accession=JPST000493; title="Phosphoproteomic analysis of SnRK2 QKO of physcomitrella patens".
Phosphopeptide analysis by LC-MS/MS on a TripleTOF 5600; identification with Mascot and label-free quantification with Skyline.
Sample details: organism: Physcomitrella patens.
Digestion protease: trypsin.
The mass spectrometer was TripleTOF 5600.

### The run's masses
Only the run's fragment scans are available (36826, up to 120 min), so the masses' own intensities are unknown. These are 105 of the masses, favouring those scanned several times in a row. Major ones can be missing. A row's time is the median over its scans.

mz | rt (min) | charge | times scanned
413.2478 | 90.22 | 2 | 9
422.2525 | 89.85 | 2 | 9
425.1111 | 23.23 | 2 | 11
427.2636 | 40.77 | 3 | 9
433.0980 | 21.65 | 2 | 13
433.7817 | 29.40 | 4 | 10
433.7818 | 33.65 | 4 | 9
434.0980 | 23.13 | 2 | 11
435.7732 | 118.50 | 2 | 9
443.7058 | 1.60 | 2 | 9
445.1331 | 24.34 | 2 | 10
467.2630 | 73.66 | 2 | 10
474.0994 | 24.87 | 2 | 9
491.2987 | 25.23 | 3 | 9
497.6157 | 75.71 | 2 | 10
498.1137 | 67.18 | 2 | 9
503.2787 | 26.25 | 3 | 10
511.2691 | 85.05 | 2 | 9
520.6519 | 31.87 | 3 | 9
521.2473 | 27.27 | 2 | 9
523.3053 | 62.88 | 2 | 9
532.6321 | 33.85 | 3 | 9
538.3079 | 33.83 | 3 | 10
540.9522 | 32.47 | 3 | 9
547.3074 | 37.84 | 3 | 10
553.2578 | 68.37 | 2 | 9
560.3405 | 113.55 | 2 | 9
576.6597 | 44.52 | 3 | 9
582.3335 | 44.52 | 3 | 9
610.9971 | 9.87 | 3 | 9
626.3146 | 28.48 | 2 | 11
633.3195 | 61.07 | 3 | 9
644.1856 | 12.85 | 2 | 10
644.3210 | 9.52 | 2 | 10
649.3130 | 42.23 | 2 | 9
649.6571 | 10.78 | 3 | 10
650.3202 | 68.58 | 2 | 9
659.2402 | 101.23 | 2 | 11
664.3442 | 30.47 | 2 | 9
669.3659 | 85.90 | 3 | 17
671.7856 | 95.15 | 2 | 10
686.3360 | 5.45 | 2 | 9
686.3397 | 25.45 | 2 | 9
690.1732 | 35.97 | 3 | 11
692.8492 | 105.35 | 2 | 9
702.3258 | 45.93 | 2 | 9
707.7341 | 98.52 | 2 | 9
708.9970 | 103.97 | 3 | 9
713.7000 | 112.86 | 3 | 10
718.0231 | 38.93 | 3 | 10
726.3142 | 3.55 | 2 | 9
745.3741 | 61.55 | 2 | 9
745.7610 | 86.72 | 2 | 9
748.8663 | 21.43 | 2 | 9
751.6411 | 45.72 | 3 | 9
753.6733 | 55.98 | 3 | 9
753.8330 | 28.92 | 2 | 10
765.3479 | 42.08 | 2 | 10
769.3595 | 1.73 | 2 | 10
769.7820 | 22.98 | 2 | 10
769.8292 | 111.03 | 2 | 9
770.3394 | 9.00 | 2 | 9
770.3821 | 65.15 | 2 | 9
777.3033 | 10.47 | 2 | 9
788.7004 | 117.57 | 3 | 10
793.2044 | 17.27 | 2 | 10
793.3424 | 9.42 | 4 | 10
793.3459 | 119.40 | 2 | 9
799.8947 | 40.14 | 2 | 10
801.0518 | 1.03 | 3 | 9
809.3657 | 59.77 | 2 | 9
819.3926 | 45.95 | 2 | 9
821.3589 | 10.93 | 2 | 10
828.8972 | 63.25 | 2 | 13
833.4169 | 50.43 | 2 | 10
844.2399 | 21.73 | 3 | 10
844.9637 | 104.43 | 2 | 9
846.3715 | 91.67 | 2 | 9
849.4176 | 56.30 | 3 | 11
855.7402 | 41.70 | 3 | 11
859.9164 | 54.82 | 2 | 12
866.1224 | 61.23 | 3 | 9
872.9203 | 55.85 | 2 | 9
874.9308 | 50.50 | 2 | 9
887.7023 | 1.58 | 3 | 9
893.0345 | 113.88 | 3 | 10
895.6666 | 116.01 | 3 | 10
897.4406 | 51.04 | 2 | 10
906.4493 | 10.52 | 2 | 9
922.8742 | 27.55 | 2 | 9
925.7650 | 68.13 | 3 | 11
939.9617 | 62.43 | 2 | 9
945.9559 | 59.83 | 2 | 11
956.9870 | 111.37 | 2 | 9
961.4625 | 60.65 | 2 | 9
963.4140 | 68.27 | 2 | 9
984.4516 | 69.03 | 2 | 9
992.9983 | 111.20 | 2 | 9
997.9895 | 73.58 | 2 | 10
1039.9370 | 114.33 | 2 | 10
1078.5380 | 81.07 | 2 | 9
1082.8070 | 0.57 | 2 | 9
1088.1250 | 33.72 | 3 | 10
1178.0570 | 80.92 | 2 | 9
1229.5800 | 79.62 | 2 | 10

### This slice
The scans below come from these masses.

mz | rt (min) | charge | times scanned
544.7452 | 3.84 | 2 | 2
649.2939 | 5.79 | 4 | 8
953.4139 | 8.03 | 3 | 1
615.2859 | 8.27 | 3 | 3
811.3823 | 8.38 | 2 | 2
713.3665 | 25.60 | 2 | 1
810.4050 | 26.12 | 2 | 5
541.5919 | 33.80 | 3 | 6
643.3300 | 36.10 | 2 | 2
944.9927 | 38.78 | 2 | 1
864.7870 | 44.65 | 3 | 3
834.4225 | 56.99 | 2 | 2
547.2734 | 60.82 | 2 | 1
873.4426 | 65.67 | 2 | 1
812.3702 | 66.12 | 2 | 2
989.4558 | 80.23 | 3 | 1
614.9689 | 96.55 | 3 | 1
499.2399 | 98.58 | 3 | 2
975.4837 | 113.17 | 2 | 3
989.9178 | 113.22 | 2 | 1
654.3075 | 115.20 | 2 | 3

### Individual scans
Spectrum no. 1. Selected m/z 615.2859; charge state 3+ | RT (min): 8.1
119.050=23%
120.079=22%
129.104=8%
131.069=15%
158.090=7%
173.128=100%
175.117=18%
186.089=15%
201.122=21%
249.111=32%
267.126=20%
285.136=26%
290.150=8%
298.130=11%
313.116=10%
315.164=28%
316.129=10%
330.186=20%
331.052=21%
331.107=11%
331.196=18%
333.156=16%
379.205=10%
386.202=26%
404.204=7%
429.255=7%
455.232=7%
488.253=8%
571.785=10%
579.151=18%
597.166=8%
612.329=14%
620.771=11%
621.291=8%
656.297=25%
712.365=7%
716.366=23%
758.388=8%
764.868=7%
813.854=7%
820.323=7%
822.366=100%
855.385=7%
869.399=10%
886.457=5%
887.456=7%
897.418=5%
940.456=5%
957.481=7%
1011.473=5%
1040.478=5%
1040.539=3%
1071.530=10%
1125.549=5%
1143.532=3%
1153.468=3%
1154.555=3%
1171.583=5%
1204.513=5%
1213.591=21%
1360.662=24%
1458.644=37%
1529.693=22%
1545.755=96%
What each peak is: 175.12 (y1 +R), 855.39 (y7), 620.77 (y11++), 656.30 (y12++ +A), 1458.64 (y13 +F), 1529.69 (y14 +A), 822.37 (y15++ +N), 201.12 (b2 +SI), 315.16 (b3 +N), 386.20 (b4 +A), 158.09 (y1-NH3), 379.21 (y7-H3PO4++), 886.46 (y8-H3PO4), 957.48 (y9-H3PO4), 1071.53 (y10-H3PO4), 571.79 (y11-H3PO4++), 1213.59 (y12-H3PO4), 1360.66 (y13-H3PO4), 716.37 (y14-H3PO4++), 1545.76 (y15-H3PO4), 813.85 (y15-NH3++), 173.13 (a2), 186.09 (int(NA)), 290.15 (int(AFA)), 333.16 (int(NAF)), 120.08 (immonium F)
Match: SINAFAANAEQS[Phospho]ATGRR [0.60]; else SINAFAANAEQSAT[Phospho]GRR [0.35]
Too few site-determining ions to place the modification firmly.

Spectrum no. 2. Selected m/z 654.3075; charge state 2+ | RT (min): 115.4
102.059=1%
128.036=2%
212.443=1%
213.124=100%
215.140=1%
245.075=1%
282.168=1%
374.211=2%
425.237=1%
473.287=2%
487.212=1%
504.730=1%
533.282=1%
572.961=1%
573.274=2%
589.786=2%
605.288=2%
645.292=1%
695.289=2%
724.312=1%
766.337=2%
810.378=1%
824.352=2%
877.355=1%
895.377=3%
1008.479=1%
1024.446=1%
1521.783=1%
What each peak is: no assignments
Match: unidentified

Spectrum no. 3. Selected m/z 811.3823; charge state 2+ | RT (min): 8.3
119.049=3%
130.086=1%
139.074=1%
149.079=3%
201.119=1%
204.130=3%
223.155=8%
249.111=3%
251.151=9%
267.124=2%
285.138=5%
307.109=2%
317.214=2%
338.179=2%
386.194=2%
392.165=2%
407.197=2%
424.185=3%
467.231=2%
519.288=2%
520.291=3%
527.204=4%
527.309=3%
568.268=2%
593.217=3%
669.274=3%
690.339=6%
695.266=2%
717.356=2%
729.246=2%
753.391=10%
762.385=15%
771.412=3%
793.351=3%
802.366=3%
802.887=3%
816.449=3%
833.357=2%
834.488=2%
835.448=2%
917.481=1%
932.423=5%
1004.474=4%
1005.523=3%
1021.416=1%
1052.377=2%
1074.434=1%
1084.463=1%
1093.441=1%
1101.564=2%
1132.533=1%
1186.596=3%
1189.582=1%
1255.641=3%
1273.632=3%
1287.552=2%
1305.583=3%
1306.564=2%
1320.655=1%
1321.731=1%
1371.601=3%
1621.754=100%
What each peak is: 317.21 (y3 +IGK), 690.34 (y7), 917.48 (y9 +QV), 1084.46 (y10 +S[Phospho]), 1371.60 (y13 +SSL), 251.15 (b2 +HL), 338.18 (b3 +S), 833.36 (b7), 932.42 (b8 +V), 130.09 (y1-NH3), 771.41 (y8-H2O), 1186.60 (y12-H3PO4), 1273.63 (y13-H3PO4), 407.20 (b4-H2O), 520.29 (b5-H2O), 1005.52 (b10-H3PO4), 1287.55 (b12-H2O), 1320.66 (b13-H3PO4), 223.16 (a2), 762.39 (prec-H3PO4++), 802.37 (prec-H2O++), 1621.75 (prec)
Match: HLSSLS[Phospho]QVGNSDIGK [0.75]; else HLSS[Phospho]LSQVGNSDIGK [0.25]
Too few site-determining ions to place the modification firmly.

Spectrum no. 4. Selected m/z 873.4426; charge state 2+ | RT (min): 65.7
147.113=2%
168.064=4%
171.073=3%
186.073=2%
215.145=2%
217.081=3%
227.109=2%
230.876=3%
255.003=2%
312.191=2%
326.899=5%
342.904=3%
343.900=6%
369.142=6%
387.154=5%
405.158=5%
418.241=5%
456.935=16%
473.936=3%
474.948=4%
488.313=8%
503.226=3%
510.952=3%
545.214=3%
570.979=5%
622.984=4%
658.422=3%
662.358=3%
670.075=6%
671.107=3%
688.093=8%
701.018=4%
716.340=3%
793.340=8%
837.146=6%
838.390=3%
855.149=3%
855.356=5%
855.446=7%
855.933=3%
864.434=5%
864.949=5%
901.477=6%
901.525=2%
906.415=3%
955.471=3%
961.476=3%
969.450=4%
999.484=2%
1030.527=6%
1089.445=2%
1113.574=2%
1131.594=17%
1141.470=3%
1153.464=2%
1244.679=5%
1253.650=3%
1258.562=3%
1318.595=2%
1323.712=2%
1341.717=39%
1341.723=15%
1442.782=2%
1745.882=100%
What each peak is: 147.11 (y1 +K), 488.31 (y4 +DLI), 658.42 (y6 +AV), 1030.53 (y9 +ENE), 1131.59 (y10 +T), 1244.68 (y11 +L), 1341.72 (y12 +P), 1442.78 (y13 +T), 217.08 (b2 +ES), 405.16 (b4 +ST), 716.34 (b7 +PLT), 1258.56 (b12), 1113.57 (y10-H2O), 1323.71 (y12-H2O), 662.36 (y12-H2O++), 387.15 (b4-H2O), 864.43 (prec-H2O++), 1745.88 (prec), 312.19 (int(TPL))
Match: ESSTPLTENEAVDLIK [0.99]

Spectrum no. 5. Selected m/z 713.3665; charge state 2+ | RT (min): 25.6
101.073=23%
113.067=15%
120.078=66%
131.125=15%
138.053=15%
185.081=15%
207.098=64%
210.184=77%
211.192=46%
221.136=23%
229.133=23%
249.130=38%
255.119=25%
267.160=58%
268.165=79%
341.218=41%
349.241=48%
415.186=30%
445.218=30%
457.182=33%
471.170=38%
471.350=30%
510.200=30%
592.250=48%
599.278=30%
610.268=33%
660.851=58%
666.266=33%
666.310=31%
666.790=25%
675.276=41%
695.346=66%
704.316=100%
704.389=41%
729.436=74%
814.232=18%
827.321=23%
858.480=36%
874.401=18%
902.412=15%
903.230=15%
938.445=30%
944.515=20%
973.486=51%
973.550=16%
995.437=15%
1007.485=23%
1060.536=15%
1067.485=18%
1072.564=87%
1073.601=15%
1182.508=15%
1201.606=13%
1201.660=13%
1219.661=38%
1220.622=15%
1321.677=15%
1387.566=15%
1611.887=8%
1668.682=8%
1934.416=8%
What each peak is: 207.10 (y2 +TS), 938.45 (y9), 341.22 (b3 +VLQ), 729.44 (b7), 858.48 (b8 +E), 973.49 (b9 +D), 1072.56 (b10 +V), 1067.49 (y10-H2O), 1201.61 (b11-H2O), 120.08 (immonium F)
Match: VLQFAGIEDVFTS [0.99]

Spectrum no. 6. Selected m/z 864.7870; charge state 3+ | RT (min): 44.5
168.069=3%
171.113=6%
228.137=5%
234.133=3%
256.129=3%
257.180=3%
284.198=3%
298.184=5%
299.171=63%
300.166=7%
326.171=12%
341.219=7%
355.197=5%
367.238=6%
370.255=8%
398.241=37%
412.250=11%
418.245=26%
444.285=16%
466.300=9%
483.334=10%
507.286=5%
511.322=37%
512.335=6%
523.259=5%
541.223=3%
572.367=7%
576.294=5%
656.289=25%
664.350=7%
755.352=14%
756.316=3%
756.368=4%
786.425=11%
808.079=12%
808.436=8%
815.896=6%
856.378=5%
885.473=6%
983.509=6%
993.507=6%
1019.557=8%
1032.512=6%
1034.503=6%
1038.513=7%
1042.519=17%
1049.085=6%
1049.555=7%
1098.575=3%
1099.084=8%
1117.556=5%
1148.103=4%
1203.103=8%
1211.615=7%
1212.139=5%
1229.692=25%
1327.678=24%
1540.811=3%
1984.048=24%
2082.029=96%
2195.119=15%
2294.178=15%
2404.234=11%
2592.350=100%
What each peak is: 444.29 (y4), 1117.56 (y10), 1327.68 (y12 +PL), 664.35 (y12++), 2082.03 (y19), 2195.12 (y20 +L), 2294.18 (y21 +V), 1211.62 (y22++ +Q), 171.11 (b2 +AV), 299.17 (b3 +Q), 398.24 (b4 +V), 511.32 (b5 +L), 418.25 (y8-H3PO4++), 1019.56 (y10-H3PO4), 1229.69 (y12-H3PO4), 786.43 (y15-H3PO4++), 1984.05 (y19-H3PO4), 1032.51 (y19-H2O++), 1049.09 (y20-H3PO4++), 2404.23 (y22-H2O), 1203.10 (y22-NH3++), 2592.35 (prec), 326.17 (int(PVE)), 341.22 (int(QVL)), 656.29 (int(PVESQD))
Match: AVQVLPVESQDVPLSPS[Phospho]GHKPLSK [0.60]; else AVQVLPVESQDVPLS[Phospho]PSGHKPLSK [0.25]
Too few site-determining ions to place the modification firmly.

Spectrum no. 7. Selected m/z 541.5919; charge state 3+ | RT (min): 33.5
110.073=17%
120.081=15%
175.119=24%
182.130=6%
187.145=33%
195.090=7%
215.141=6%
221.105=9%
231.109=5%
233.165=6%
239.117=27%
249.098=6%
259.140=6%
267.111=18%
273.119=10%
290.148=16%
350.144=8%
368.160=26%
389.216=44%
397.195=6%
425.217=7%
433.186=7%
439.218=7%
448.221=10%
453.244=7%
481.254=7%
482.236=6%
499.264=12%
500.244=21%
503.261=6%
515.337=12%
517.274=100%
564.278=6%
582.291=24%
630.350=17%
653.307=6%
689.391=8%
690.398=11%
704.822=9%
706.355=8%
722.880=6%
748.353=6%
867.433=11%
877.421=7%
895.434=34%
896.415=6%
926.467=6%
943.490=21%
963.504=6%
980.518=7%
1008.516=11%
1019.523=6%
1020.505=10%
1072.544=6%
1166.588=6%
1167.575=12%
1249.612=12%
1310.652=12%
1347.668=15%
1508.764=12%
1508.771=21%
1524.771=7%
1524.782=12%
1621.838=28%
What each peak is: 175.12 (y1 +R), 290.15 (y2 +D), 389.22 (y3 +V), 517.27 (y4 +Q), 259.14 (y4++), 630.35 (y5 +I), 704.82 (y11++), 215.14 (b2 +TL), 453.24 (b4 +TH), 582.29 (b5 +E), 273.12 (y2-NH3), 499.26 (y4-H2O), 500.24 (y4-NH3), 943.49 (y8-H3PO4), 1072.54 (y9-H3PO4), 1310.65 (y11-H3PO4), 564.28 (b5-H2O), 748.35 (b7-H3PO4), 895.43 (b8-H3PO4), 448.22 (b8-H3PO4++), 1008.52 (b9-H3PO4), 187.15 (a2), 221.11 (int(TH-H2O)), 239.12 (int(TH)), 249.10 (int(HE-H2O)), 267.11 (int(HE)), 350.14 (int(THE-H2O)), 368.16 (int(THE)), 110.07 (immonium H), 120.08 (immonium F)
Match: TLTHEPS[Phospho]FIQVDR [0.99]

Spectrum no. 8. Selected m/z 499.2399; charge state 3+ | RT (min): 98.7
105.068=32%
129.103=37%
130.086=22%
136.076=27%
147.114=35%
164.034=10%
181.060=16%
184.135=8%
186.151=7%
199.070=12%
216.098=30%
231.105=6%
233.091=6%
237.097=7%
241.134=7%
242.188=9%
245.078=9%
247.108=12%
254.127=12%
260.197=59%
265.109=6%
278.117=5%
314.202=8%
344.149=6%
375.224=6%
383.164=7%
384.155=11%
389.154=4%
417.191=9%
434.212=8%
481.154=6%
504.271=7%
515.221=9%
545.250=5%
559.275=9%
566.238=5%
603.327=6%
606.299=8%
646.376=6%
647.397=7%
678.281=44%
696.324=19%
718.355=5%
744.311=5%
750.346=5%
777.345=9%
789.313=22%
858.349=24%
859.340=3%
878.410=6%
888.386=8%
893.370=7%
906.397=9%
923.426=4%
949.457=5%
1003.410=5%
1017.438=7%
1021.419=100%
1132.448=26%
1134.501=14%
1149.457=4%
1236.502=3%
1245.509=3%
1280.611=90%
What each peak is: 147.11 (y1 +K), 260.20 (y2 +L), 375.22 (y3 +D), 504.27 (y4 +E), 603.33 (y5 +V), 718.36 (y6 +D), 559.28 (y9++ +NRE), 1280.61 (y10 +Y), 216.10 (b2 +SQ), 893.37 (b7), 1236.50 (b10 +VED), 129.10 (y1-H2O), 130.09 (y1-NH3), 242.19 (y2-H2O), 696.32 (y11-NH3++), 199.07 (b2-NH3), 434.21 (int(YNR)), 515.22 (int(NRED)), 136.08 (immonium Y)
Match: SQYNREDVEDLK [0.99]

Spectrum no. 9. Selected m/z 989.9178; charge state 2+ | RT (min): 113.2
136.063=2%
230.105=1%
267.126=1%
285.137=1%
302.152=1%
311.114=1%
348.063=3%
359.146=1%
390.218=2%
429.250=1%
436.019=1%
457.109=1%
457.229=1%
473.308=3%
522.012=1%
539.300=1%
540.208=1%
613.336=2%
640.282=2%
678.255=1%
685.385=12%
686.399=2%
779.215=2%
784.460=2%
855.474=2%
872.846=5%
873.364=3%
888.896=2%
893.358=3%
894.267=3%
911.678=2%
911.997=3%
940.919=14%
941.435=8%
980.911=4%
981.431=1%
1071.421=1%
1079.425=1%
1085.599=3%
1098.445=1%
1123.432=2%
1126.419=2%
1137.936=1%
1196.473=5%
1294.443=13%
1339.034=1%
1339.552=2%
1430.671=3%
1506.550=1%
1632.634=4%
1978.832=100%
What each peak is: 473.31 (y5), 685.39 (y7 +PD), 784.46 (y8 +V), 1085.60 (y11 +TEA), 779.22 (b6), 894.27 (b7 +D), 1294.44 (b11), 1506.55 (b13 +PD), 1196.47 (b11-H3PO4), 940.92 (prec-H3PO4++), 980.91 (prec-H2O++), 1978.83 (prec)
Match: HS[Phospho]ESEEDTEAVPDAGVVK [0.45]; else HSES[Phospho]EEDTEAVPDAGVVK [0.45]
Too few site-determining ions to place the modification firmly.

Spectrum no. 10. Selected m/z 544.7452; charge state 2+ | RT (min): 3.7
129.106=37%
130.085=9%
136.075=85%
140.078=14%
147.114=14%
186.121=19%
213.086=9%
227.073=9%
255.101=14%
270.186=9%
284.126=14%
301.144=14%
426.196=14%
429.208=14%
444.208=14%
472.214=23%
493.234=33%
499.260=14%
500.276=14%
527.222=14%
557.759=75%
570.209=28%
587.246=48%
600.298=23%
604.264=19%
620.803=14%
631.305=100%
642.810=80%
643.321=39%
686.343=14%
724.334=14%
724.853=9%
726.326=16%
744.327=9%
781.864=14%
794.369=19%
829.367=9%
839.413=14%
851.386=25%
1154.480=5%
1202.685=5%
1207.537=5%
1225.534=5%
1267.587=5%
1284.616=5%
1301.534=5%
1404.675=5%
What each peak is: no assignments
Match: no confident match

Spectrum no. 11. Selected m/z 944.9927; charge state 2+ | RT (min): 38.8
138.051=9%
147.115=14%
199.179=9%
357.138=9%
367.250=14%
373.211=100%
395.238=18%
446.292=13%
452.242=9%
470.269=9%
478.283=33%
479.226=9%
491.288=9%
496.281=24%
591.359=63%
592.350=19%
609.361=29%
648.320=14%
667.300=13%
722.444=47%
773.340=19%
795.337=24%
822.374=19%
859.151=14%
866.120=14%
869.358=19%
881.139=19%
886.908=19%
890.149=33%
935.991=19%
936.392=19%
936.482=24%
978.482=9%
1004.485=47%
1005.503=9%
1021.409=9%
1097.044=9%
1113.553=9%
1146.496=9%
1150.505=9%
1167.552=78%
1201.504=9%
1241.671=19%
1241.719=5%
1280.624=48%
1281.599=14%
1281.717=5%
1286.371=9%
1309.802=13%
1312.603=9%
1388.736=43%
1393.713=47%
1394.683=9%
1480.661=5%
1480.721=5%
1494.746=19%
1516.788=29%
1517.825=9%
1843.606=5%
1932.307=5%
What each peak is: 147.12 (y1 +K), 373.21 (y3 +PE), 1004.49 (y8), 1167.55 (y9 +Y), 1280.62 (y10 +I), 1393.71 (y11 +L), 1494.75 (y12 +T), 395.24 (b4), 496.28 (b5 +T), 609.36 (b6 +L), 722.44 (b7 +I), 1241.67 (b11), 1388.74 (b12 +F), 1516.79 (b13 +Q), 1150.51 (y9-NH3), 591.36 (b6-H2O), 935.99 (prec-H2O++), 936.48 (prec-NH3++), 491.29 (int(TLIY))
Match: [Gln->pyro-Glu]-QGIITLIYNNQFQPEK [0.99]

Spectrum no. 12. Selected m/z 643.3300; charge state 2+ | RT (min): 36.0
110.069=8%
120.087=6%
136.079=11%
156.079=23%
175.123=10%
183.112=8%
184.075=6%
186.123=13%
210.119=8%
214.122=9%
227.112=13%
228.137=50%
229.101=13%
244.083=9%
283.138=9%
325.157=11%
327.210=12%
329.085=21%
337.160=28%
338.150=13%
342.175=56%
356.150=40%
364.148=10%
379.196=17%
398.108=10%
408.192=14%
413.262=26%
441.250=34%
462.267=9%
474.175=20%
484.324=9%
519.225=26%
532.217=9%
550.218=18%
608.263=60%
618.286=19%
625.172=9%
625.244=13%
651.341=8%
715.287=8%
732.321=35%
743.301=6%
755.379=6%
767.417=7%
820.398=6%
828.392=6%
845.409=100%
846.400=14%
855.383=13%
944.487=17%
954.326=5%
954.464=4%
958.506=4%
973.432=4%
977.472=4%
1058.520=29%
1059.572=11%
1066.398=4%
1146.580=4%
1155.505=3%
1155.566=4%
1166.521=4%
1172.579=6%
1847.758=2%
What each peak is: 156.08 (y1 +H), 227.11 (y2 +A), 356.15 (y3 +E), 519.23 (y4 +Y), 618.29 (y5 +V), 732.32 (y6 +N), 845.41 (y7 +L), 944.49 (y8 +V), 1058.52 (y9 +N), 1172.58 (y10 +N), 228.14 (b2 +LN), 342.18 (b3 +N), 441.25 (b4 +V), 338.15 (y3-H2O), 828.39 (y7-NH3), 1155.57 (y10-NH3), 651.34 (b6-NH3), 364.15 (int(YEA)), 110.07 (immonium H)
Match: LNNVLNVYEAH [0.99]

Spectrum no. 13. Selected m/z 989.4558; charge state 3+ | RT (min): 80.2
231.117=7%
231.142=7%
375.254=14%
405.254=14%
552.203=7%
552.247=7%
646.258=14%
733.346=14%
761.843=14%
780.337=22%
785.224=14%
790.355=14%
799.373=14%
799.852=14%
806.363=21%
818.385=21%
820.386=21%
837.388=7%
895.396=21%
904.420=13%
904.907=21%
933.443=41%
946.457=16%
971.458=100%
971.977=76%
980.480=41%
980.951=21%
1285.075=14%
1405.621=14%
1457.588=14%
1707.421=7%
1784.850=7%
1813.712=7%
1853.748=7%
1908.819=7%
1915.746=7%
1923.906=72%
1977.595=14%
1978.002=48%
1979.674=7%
What each peak is: no assignments
Match: no confident match

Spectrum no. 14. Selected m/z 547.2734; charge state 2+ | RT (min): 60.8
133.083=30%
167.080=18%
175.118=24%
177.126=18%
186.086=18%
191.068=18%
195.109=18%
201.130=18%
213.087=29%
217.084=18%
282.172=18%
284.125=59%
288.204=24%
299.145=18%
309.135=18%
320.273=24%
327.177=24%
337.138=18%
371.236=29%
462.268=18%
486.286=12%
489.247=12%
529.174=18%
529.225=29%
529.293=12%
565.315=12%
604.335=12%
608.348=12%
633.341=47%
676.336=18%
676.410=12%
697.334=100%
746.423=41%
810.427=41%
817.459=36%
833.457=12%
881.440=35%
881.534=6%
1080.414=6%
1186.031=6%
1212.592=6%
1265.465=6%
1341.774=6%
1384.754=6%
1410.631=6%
What each peak is: 175.12 (y1 +R), 288.20 (y2 +L), 697.33 (y5 +FDM[Oxidation]), 810.43 (y6 +L), 881.44 (y7 +A), 213.09 (b2 +DP), 284.13 (b3 +A), 633.34 (y5-CH4SO), 746.42 (y6-CH4SO), 817.46 (y7-CH4SO)
Match: DPALFDM[Oxidation]LR [0.95]

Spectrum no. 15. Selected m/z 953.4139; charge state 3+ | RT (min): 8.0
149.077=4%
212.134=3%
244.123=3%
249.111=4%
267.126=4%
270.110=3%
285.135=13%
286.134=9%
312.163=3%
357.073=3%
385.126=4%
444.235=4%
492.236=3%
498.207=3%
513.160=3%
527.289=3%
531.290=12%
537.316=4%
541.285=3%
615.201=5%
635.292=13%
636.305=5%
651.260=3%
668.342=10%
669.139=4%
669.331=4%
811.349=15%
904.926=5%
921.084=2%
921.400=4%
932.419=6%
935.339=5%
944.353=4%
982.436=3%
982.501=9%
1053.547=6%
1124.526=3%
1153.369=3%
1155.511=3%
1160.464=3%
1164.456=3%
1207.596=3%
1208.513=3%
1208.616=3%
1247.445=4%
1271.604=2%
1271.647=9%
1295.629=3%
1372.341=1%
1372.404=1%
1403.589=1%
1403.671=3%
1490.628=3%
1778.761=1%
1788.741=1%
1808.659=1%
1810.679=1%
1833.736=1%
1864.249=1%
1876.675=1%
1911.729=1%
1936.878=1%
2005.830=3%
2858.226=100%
What each peak is: 531.29 (y5), 668.34 (y6 +H), 982.50 (y10), 1053.55 (y11 +A), 1271.60 (y13 +M[Oxidation]A), 636.31 (y13++), 444.24 (b4), 1164.46 (b22++), 1778.76 (b17-H3PO4), 2858.23 (prec)
Match: SKLDSES[Phospho]PDEAANYM[Oxidation]AAAGSVHPSTAR [0.30]; else SKLDS[Phospho]ESPDEAANYM[Oxidation]AAAGSVHPSTAR [0.15]; else S[Phospho]KLDSESPDEAANYM[Oxidation]AAAGSVHPSTAR [0.05]; else anything else [0.50]
Too few site-determining ions to place the modification firmly.

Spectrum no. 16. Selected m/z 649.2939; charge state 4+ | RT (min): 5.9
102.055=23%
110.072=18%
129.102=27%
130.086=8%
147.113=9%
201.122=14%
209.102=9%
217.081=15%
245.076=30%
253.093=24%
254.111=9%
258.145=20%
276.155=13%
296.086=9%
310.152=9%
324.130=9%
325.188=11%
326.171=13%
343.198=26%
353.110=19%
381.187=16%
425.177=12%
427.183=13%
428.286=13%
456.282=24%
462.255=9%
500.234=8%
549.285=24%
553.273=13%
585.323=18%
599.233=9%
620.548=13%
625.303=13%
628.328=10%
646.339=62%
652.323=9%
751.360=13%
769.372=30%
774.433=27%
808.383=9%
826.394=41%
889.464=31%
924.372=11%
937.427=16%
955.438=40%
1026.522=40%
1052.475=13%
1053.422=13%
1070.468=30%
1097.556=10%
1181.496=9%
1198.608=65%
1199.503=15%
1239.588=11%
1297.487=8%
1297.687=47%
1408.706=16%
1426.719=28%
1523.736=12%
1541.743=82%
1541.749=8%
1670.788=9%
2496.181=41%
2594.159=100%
What each peak is: 147.11 (y1 +K), 276.16 (y2 +E), 462.26 (y4 +SV), 549.29 (y5 +S), 646.34 (y6 +P), 774.43 (y7 +K), 889.46 (y8 +D), 1026.52 (y9 +H), 1097.56 (y10 +A), 1198.61 (y11 +T), 1426.72 (y13 +EV), 1541.74 (y14 +D), 1670.79 (y15 +E), 343.20 (b3 +KVD), 456.28 (b4 +L), 585.32 (b5 +E), 924.37 (b8 +S[Phospho]DG), 1053.42 (b9 +E), 1297.49 (b11 +DE), 129.10 (y1-H2O), 130.09 (y1-NH3), 258.15 (y2-H2O), 628.33 (y6-H2O), 1408.71 (y13-H2O), 1523.74 (y14-H2O), 325.19 (b3-H2O), 326.17 (b3-NH3), 769.37 (b7-H3PO4), 425.18 (b7-H2O++), 826.39 (b8-H3PO4), 955.44 (b9-H3PO4), 1070.47 (b10-H3PO4), 1199.50 (b11-H3PO4), 428.29 (a4), 2594.16 (prec), 201.12 (int(VT)), 209.10 (int(AH)), 217.08 (int(ED-CO)), 245.08 (int(ED)), 253.09 (int(HD)), 310.15 (int(TAH)), 324.13 (int(AHD)), 381.19 (int(HDK)), 500.23 (int(PSSVE)), 102.06 (immonium E), 110.07 (immonium H)
Match: KVDLES[Phospho]DGEDEVTAHDKPSSVEK [0.99]

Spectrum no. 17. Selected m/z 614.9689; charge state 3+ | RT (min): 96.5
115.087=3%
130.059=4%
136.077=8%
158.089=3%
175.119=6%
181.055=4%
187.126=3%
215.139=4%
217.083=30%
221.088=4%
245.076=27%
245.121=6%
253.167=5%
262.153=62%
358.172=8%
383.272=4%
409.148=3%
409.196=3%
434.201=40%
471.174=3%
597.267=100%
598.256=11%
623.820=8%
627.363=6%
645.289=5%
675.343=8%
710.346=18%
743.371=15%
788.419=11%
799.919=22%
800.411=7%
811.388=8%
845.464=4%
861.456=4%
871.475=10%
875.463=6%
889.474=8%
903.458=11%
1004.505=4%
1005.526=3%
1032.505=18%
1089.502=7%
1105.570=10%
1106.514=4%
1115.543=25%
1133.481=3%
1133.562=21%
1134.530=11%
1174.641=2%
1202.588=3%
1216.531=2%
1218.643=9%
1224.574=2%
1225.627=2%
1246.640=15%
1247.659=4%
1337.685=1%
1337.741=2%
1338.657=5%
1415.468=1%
What each peak is: 175.12 (y1 +R), 262.15 (y2 +S), 434.20 (y4 +GD), 597.27 (y5 +Y), 710.35 (y6 +L), 811.39 (y7 +T), 1216.53 (y10 +FEE), 743.37 (y12++ +IR), 799.92 (y13++ +I), 245.08 (b2 +DE), 903.46 (b7), 1032.51 (b8 +E), 1133.56 (b9 +T), 1246.64 (b10 +L), 623.82 (b10++), 245.12 (y2-NH3), 1115.54 (b9-H2O), 217.08 (a2), 875.46 (a7), 1004.51 (a8), 1218.64 (a10), 215.14 (int(TL)), 136.08 (immonium Y)
Match: DEIIRFEETLYGDSR [0.99]

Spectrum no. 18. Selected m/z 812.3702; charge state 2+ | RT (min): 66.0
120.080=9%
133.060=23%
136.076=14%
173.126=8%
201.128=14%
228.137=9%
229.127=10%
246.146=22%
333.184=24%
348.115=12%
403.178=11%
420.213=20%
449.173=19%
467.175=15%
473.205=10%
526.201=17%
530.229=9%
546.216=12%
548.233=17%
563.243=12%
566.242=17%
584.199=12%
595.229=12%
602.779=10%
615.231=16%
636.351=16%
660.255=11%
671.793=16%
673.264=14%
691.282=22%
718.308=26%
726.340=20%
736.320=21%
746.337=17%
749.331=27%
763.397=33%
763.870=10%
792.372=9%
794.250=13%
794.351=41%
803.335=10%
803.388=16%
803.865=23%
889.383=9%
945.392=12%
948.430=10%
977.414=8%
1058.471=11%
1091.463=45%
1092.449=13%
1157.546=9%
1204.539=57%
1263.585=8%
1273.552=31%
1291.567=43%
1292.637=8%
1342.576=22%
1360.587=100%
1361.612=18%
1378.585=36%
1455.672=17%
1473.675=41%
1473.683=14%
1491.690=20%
What each peak is: 133.06 (y1 +N), 246.15 (y2 +L), 420.21 (y4 +SS), 945.39 (y8), 473.21 (y8++), 1157.55 (y10 +VI), 467.18 (b4), 566.24 (b5 +V), 1091.46 (b9), 546.22 (b9++), 1204.54 (b10 +L), 602.78 (b10++), 1291.57 (b11 +S), 1378.59 (b12 +S), 1491.69 (b13 +L), 746.34 (b13++), 403.18 (y4-NH3), 348.12 (b3-H2O), 449.17 (b4-H2O), 548.23 (b5-H2O), 1273.55 (b11-H2O), 1360.59 (b12-H2O), 1473.68 (b13-H2O), 803.87 (prec-NH3++), 136.08 (immonium Y)
Match: DSYTVIHC[Carbamidomethyl]DLSSLN [0.99]

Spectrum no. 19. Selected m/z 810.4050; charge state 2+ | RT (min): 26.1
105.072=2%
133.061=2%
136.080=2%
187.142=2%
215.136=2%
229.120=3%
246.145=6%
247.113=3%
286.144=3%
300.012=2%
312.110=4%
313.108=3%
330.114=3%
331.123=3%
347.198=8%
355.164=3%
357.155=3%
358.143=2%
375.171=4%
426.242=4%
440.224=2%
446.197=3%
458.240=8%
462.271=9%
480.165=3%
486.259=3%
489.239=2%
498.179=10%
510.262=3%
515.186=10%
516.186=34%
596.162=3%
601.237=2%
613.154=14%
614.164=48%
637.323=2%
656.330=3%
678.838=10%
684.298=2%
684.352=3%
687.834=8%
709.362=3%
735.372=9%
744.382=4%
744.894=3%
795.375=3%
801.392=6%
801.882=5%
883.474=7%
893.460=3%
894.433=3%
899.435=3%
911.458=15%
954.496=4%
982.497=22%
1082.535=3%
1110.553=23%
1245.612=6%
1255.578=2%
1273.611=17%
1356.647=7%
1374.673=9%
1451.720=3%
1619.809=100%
What each peak is: 133.06 (y1 +N), 246.15 (y2 +L), 347.20 (y3 +T), 510.26 (y4 +Y), 709.36 (y6 +AQ), 458.24 (b4), 911.46 (b8), 982.50 (b9 +A), 1110.55 (b10 +Q), 1273.61 (b11 +Y), 637.32 (b11++), 1374.67 (b12 +T), 687.83 (b12++), 744.38 (b13++ +L), 229.12 (y2-NH3), 1245.61 (y11-H2O), 440.22 (b4-H2O), 795.38 (b7-NH3), 893.46 (b8-H2O), 894.43 (b8-NH3), 1356.65 (b12-H2O), 678.84 (b12-H2O++), 735.37 (b13-H2O++), 801.39 (prec-H2O++), 801.88 (prec-NH3++), 1619.81 (prec), 355.16 (int(PEQ))
Match: ERATPEQVAQYTLN [0.99]

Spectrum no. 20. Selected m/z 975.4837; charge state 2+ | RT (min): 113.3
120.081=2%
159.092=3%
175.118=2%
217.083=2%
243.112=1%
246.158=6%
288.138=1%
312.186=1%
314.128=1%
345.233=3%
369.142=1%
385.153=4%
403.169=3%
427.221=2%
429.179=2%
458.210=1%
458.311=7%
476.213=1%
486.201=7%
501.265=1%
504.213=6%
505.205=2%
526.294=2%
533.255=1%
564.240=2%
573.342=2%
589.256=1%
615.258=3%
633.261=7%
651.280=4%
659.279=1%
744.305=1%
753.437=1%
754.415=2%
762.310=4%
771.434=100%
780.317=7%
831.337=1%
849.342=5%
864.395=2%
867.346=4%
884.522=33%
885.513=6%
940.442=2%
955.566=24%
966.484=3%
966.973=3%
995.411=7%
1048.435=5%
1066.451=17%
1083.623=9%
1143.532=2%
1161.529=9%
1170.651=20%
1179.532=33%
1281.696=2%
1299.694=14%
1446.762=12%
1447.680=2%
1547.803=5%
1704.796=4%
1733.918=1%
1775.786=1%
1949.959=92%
What each peak is: 175.12 (y1 +R), 246.16 (y2 +A), 458.31 (y4 +LV), 573.34 (y5 +D), 771.43 (y7 +PT), 884.52 (y8 +L), 955.57 (y9 +A), 1083.62 (y10 +Q), 1170.65 (y11 +S), 1299.69 (y12 +E), 1446.76 (y13 +F), 1547.80 (y14 +T), 1733.92 (y15 +W), 217.08 (b2 +DT), 403.17 (b3 +W), 504.21 (b4 +T), 651.28 (b5 +F), 780.32 (b6 +E), 867.35 (b7 +S), 995.41 (b8 +Q), 1066.45 (b9 +A), 1179.53 (b10 +L), 1704.80 (b15), 753.44 (y7-H2O), 754.42 (y7-NH3), 1281.70 (y12-H2O), 385.15 (b3-H2O), 486.20 (b4-H2O), 633.26 (b5-H2O), 762.31 (b6-H2O), 849.34 (b7-H2O), 1048.44 (b9-H2O), 1161.53 (b10-H2O), 476.21 (a4), 966.48 (prec-H2O++), 966.97 (prec-NH3++), 1949.96 (prec), 427.22 (int(LPTD)), 120.08 (immonium F), 159.09 (immonium W)
Match: DTWTFESQALPTDLVAR [0.99]

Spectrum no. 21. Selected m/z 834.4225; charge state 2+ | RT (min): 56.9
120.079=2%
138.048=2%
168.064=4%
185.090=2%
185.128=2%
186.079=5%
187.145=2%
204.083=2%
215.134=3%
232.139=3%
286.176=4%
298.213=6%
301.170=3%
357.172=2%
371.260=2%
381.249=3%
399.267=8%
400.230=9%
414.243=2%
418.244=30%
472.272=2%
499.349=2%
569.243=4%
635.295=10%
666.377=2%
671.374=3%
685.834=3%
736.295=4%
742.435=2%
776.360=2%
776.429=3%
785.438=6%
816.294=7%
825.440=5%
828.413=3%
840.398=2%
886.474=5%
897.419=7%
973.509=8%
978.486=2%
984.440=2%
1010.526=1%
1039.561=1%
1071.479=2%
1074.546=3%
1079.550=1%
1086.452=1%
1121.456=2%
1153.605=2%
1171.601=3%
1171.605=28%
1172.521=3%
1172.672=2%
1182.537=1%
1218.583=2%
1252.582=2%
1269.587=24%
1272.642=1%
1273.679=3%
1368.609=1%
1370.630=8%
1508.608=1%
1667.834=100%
What each peak is: 232.14 (y2 +GR), 569.24 (y5 +GLS[Phospho]), 840.40 (y8 +ASL), 897.42 (y9 +G), 984.44 (y10 +S), 1071.48 (y11 +S), 1172.52 (y12 +T), 1269.59 (y13 +P), 635.30 (y13++), 1370.63 (y14 +T), 185.13 (b2 +LA), 298.21 (b3 +L), 399.27 (b4 +T), 414.24 (y4-H3PO4), 671.37 (y7-H3PO4), 400.23 (y9-H3PO4++), 886.47 (y10-H3PO4), 973.51 (y11-H3PO4), 1074.55 (y12-H3PO4), 1171.61 (y13-H3PO4), 1272.64 (y14-H3PO4), 381.25 (b4-H2O), 666.38 (b7-H2O), 785.44 (prec-H3PO4++), 1667.83 (prec), 286.18 (int(ALT))
Match: LALTPTSSGASLGLS[Phospho]GR [0.98]

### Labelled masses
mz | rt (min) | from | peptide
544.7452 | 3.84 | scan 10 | unknown
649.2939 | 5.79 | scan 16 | KVDLES[Phospho]DGEDEVTAHDKPSSVEK
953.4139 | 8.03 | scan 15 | SKLDSES[Phospho]PDEAANYM[Oxidation]AAAGSVHPSTAR (only a guess)
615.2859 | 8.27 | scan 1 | SINAFAANAEQS[Phospho]ATGRR (site uncertain)
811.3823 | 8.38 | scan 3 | HLSSLS[Phospho]QVGNSDIGK (site uncertain)
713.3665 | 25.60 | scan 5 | VLQFAGIEDVFTS
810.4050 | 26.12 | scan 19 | ERATPEQVAQYTLN
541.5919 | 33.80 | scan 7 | TLTHEPS[Phospho]FIQVDR
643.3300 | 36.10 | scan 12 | LNNVLNVYEAH
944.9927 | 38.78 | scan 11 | [Gln->pyro-Glu]-QGIITLIYNNQFQPEK
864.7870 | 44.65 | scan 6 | AVQVLPVESQDVPLSPS[Phospho]GHKPLSK (site uncertain)
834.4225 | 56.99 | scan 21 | LALTPTSSGASLGLS[Phospho]GR
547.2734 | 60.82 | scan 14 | DPALFDM[Oxidation]LR
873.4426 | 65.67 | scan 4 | ESSTPLTENEAVDLIK
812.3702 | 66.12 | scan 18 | DSYTVIHC[Carbamidomethyl]DLSSLN
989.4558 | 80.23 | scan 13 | unknown
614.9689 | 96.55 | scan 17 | DEIIRFEETLYGDSR
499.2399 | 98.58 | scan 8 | SQYNREDVEDLK
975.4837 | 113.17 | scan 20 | DTWTFESQALPTDLVAR
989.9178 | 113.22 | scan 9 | HS[Phospho]ESEEDTEAVPDAGVVK (site uncertain)
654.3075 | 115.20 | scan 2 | unknown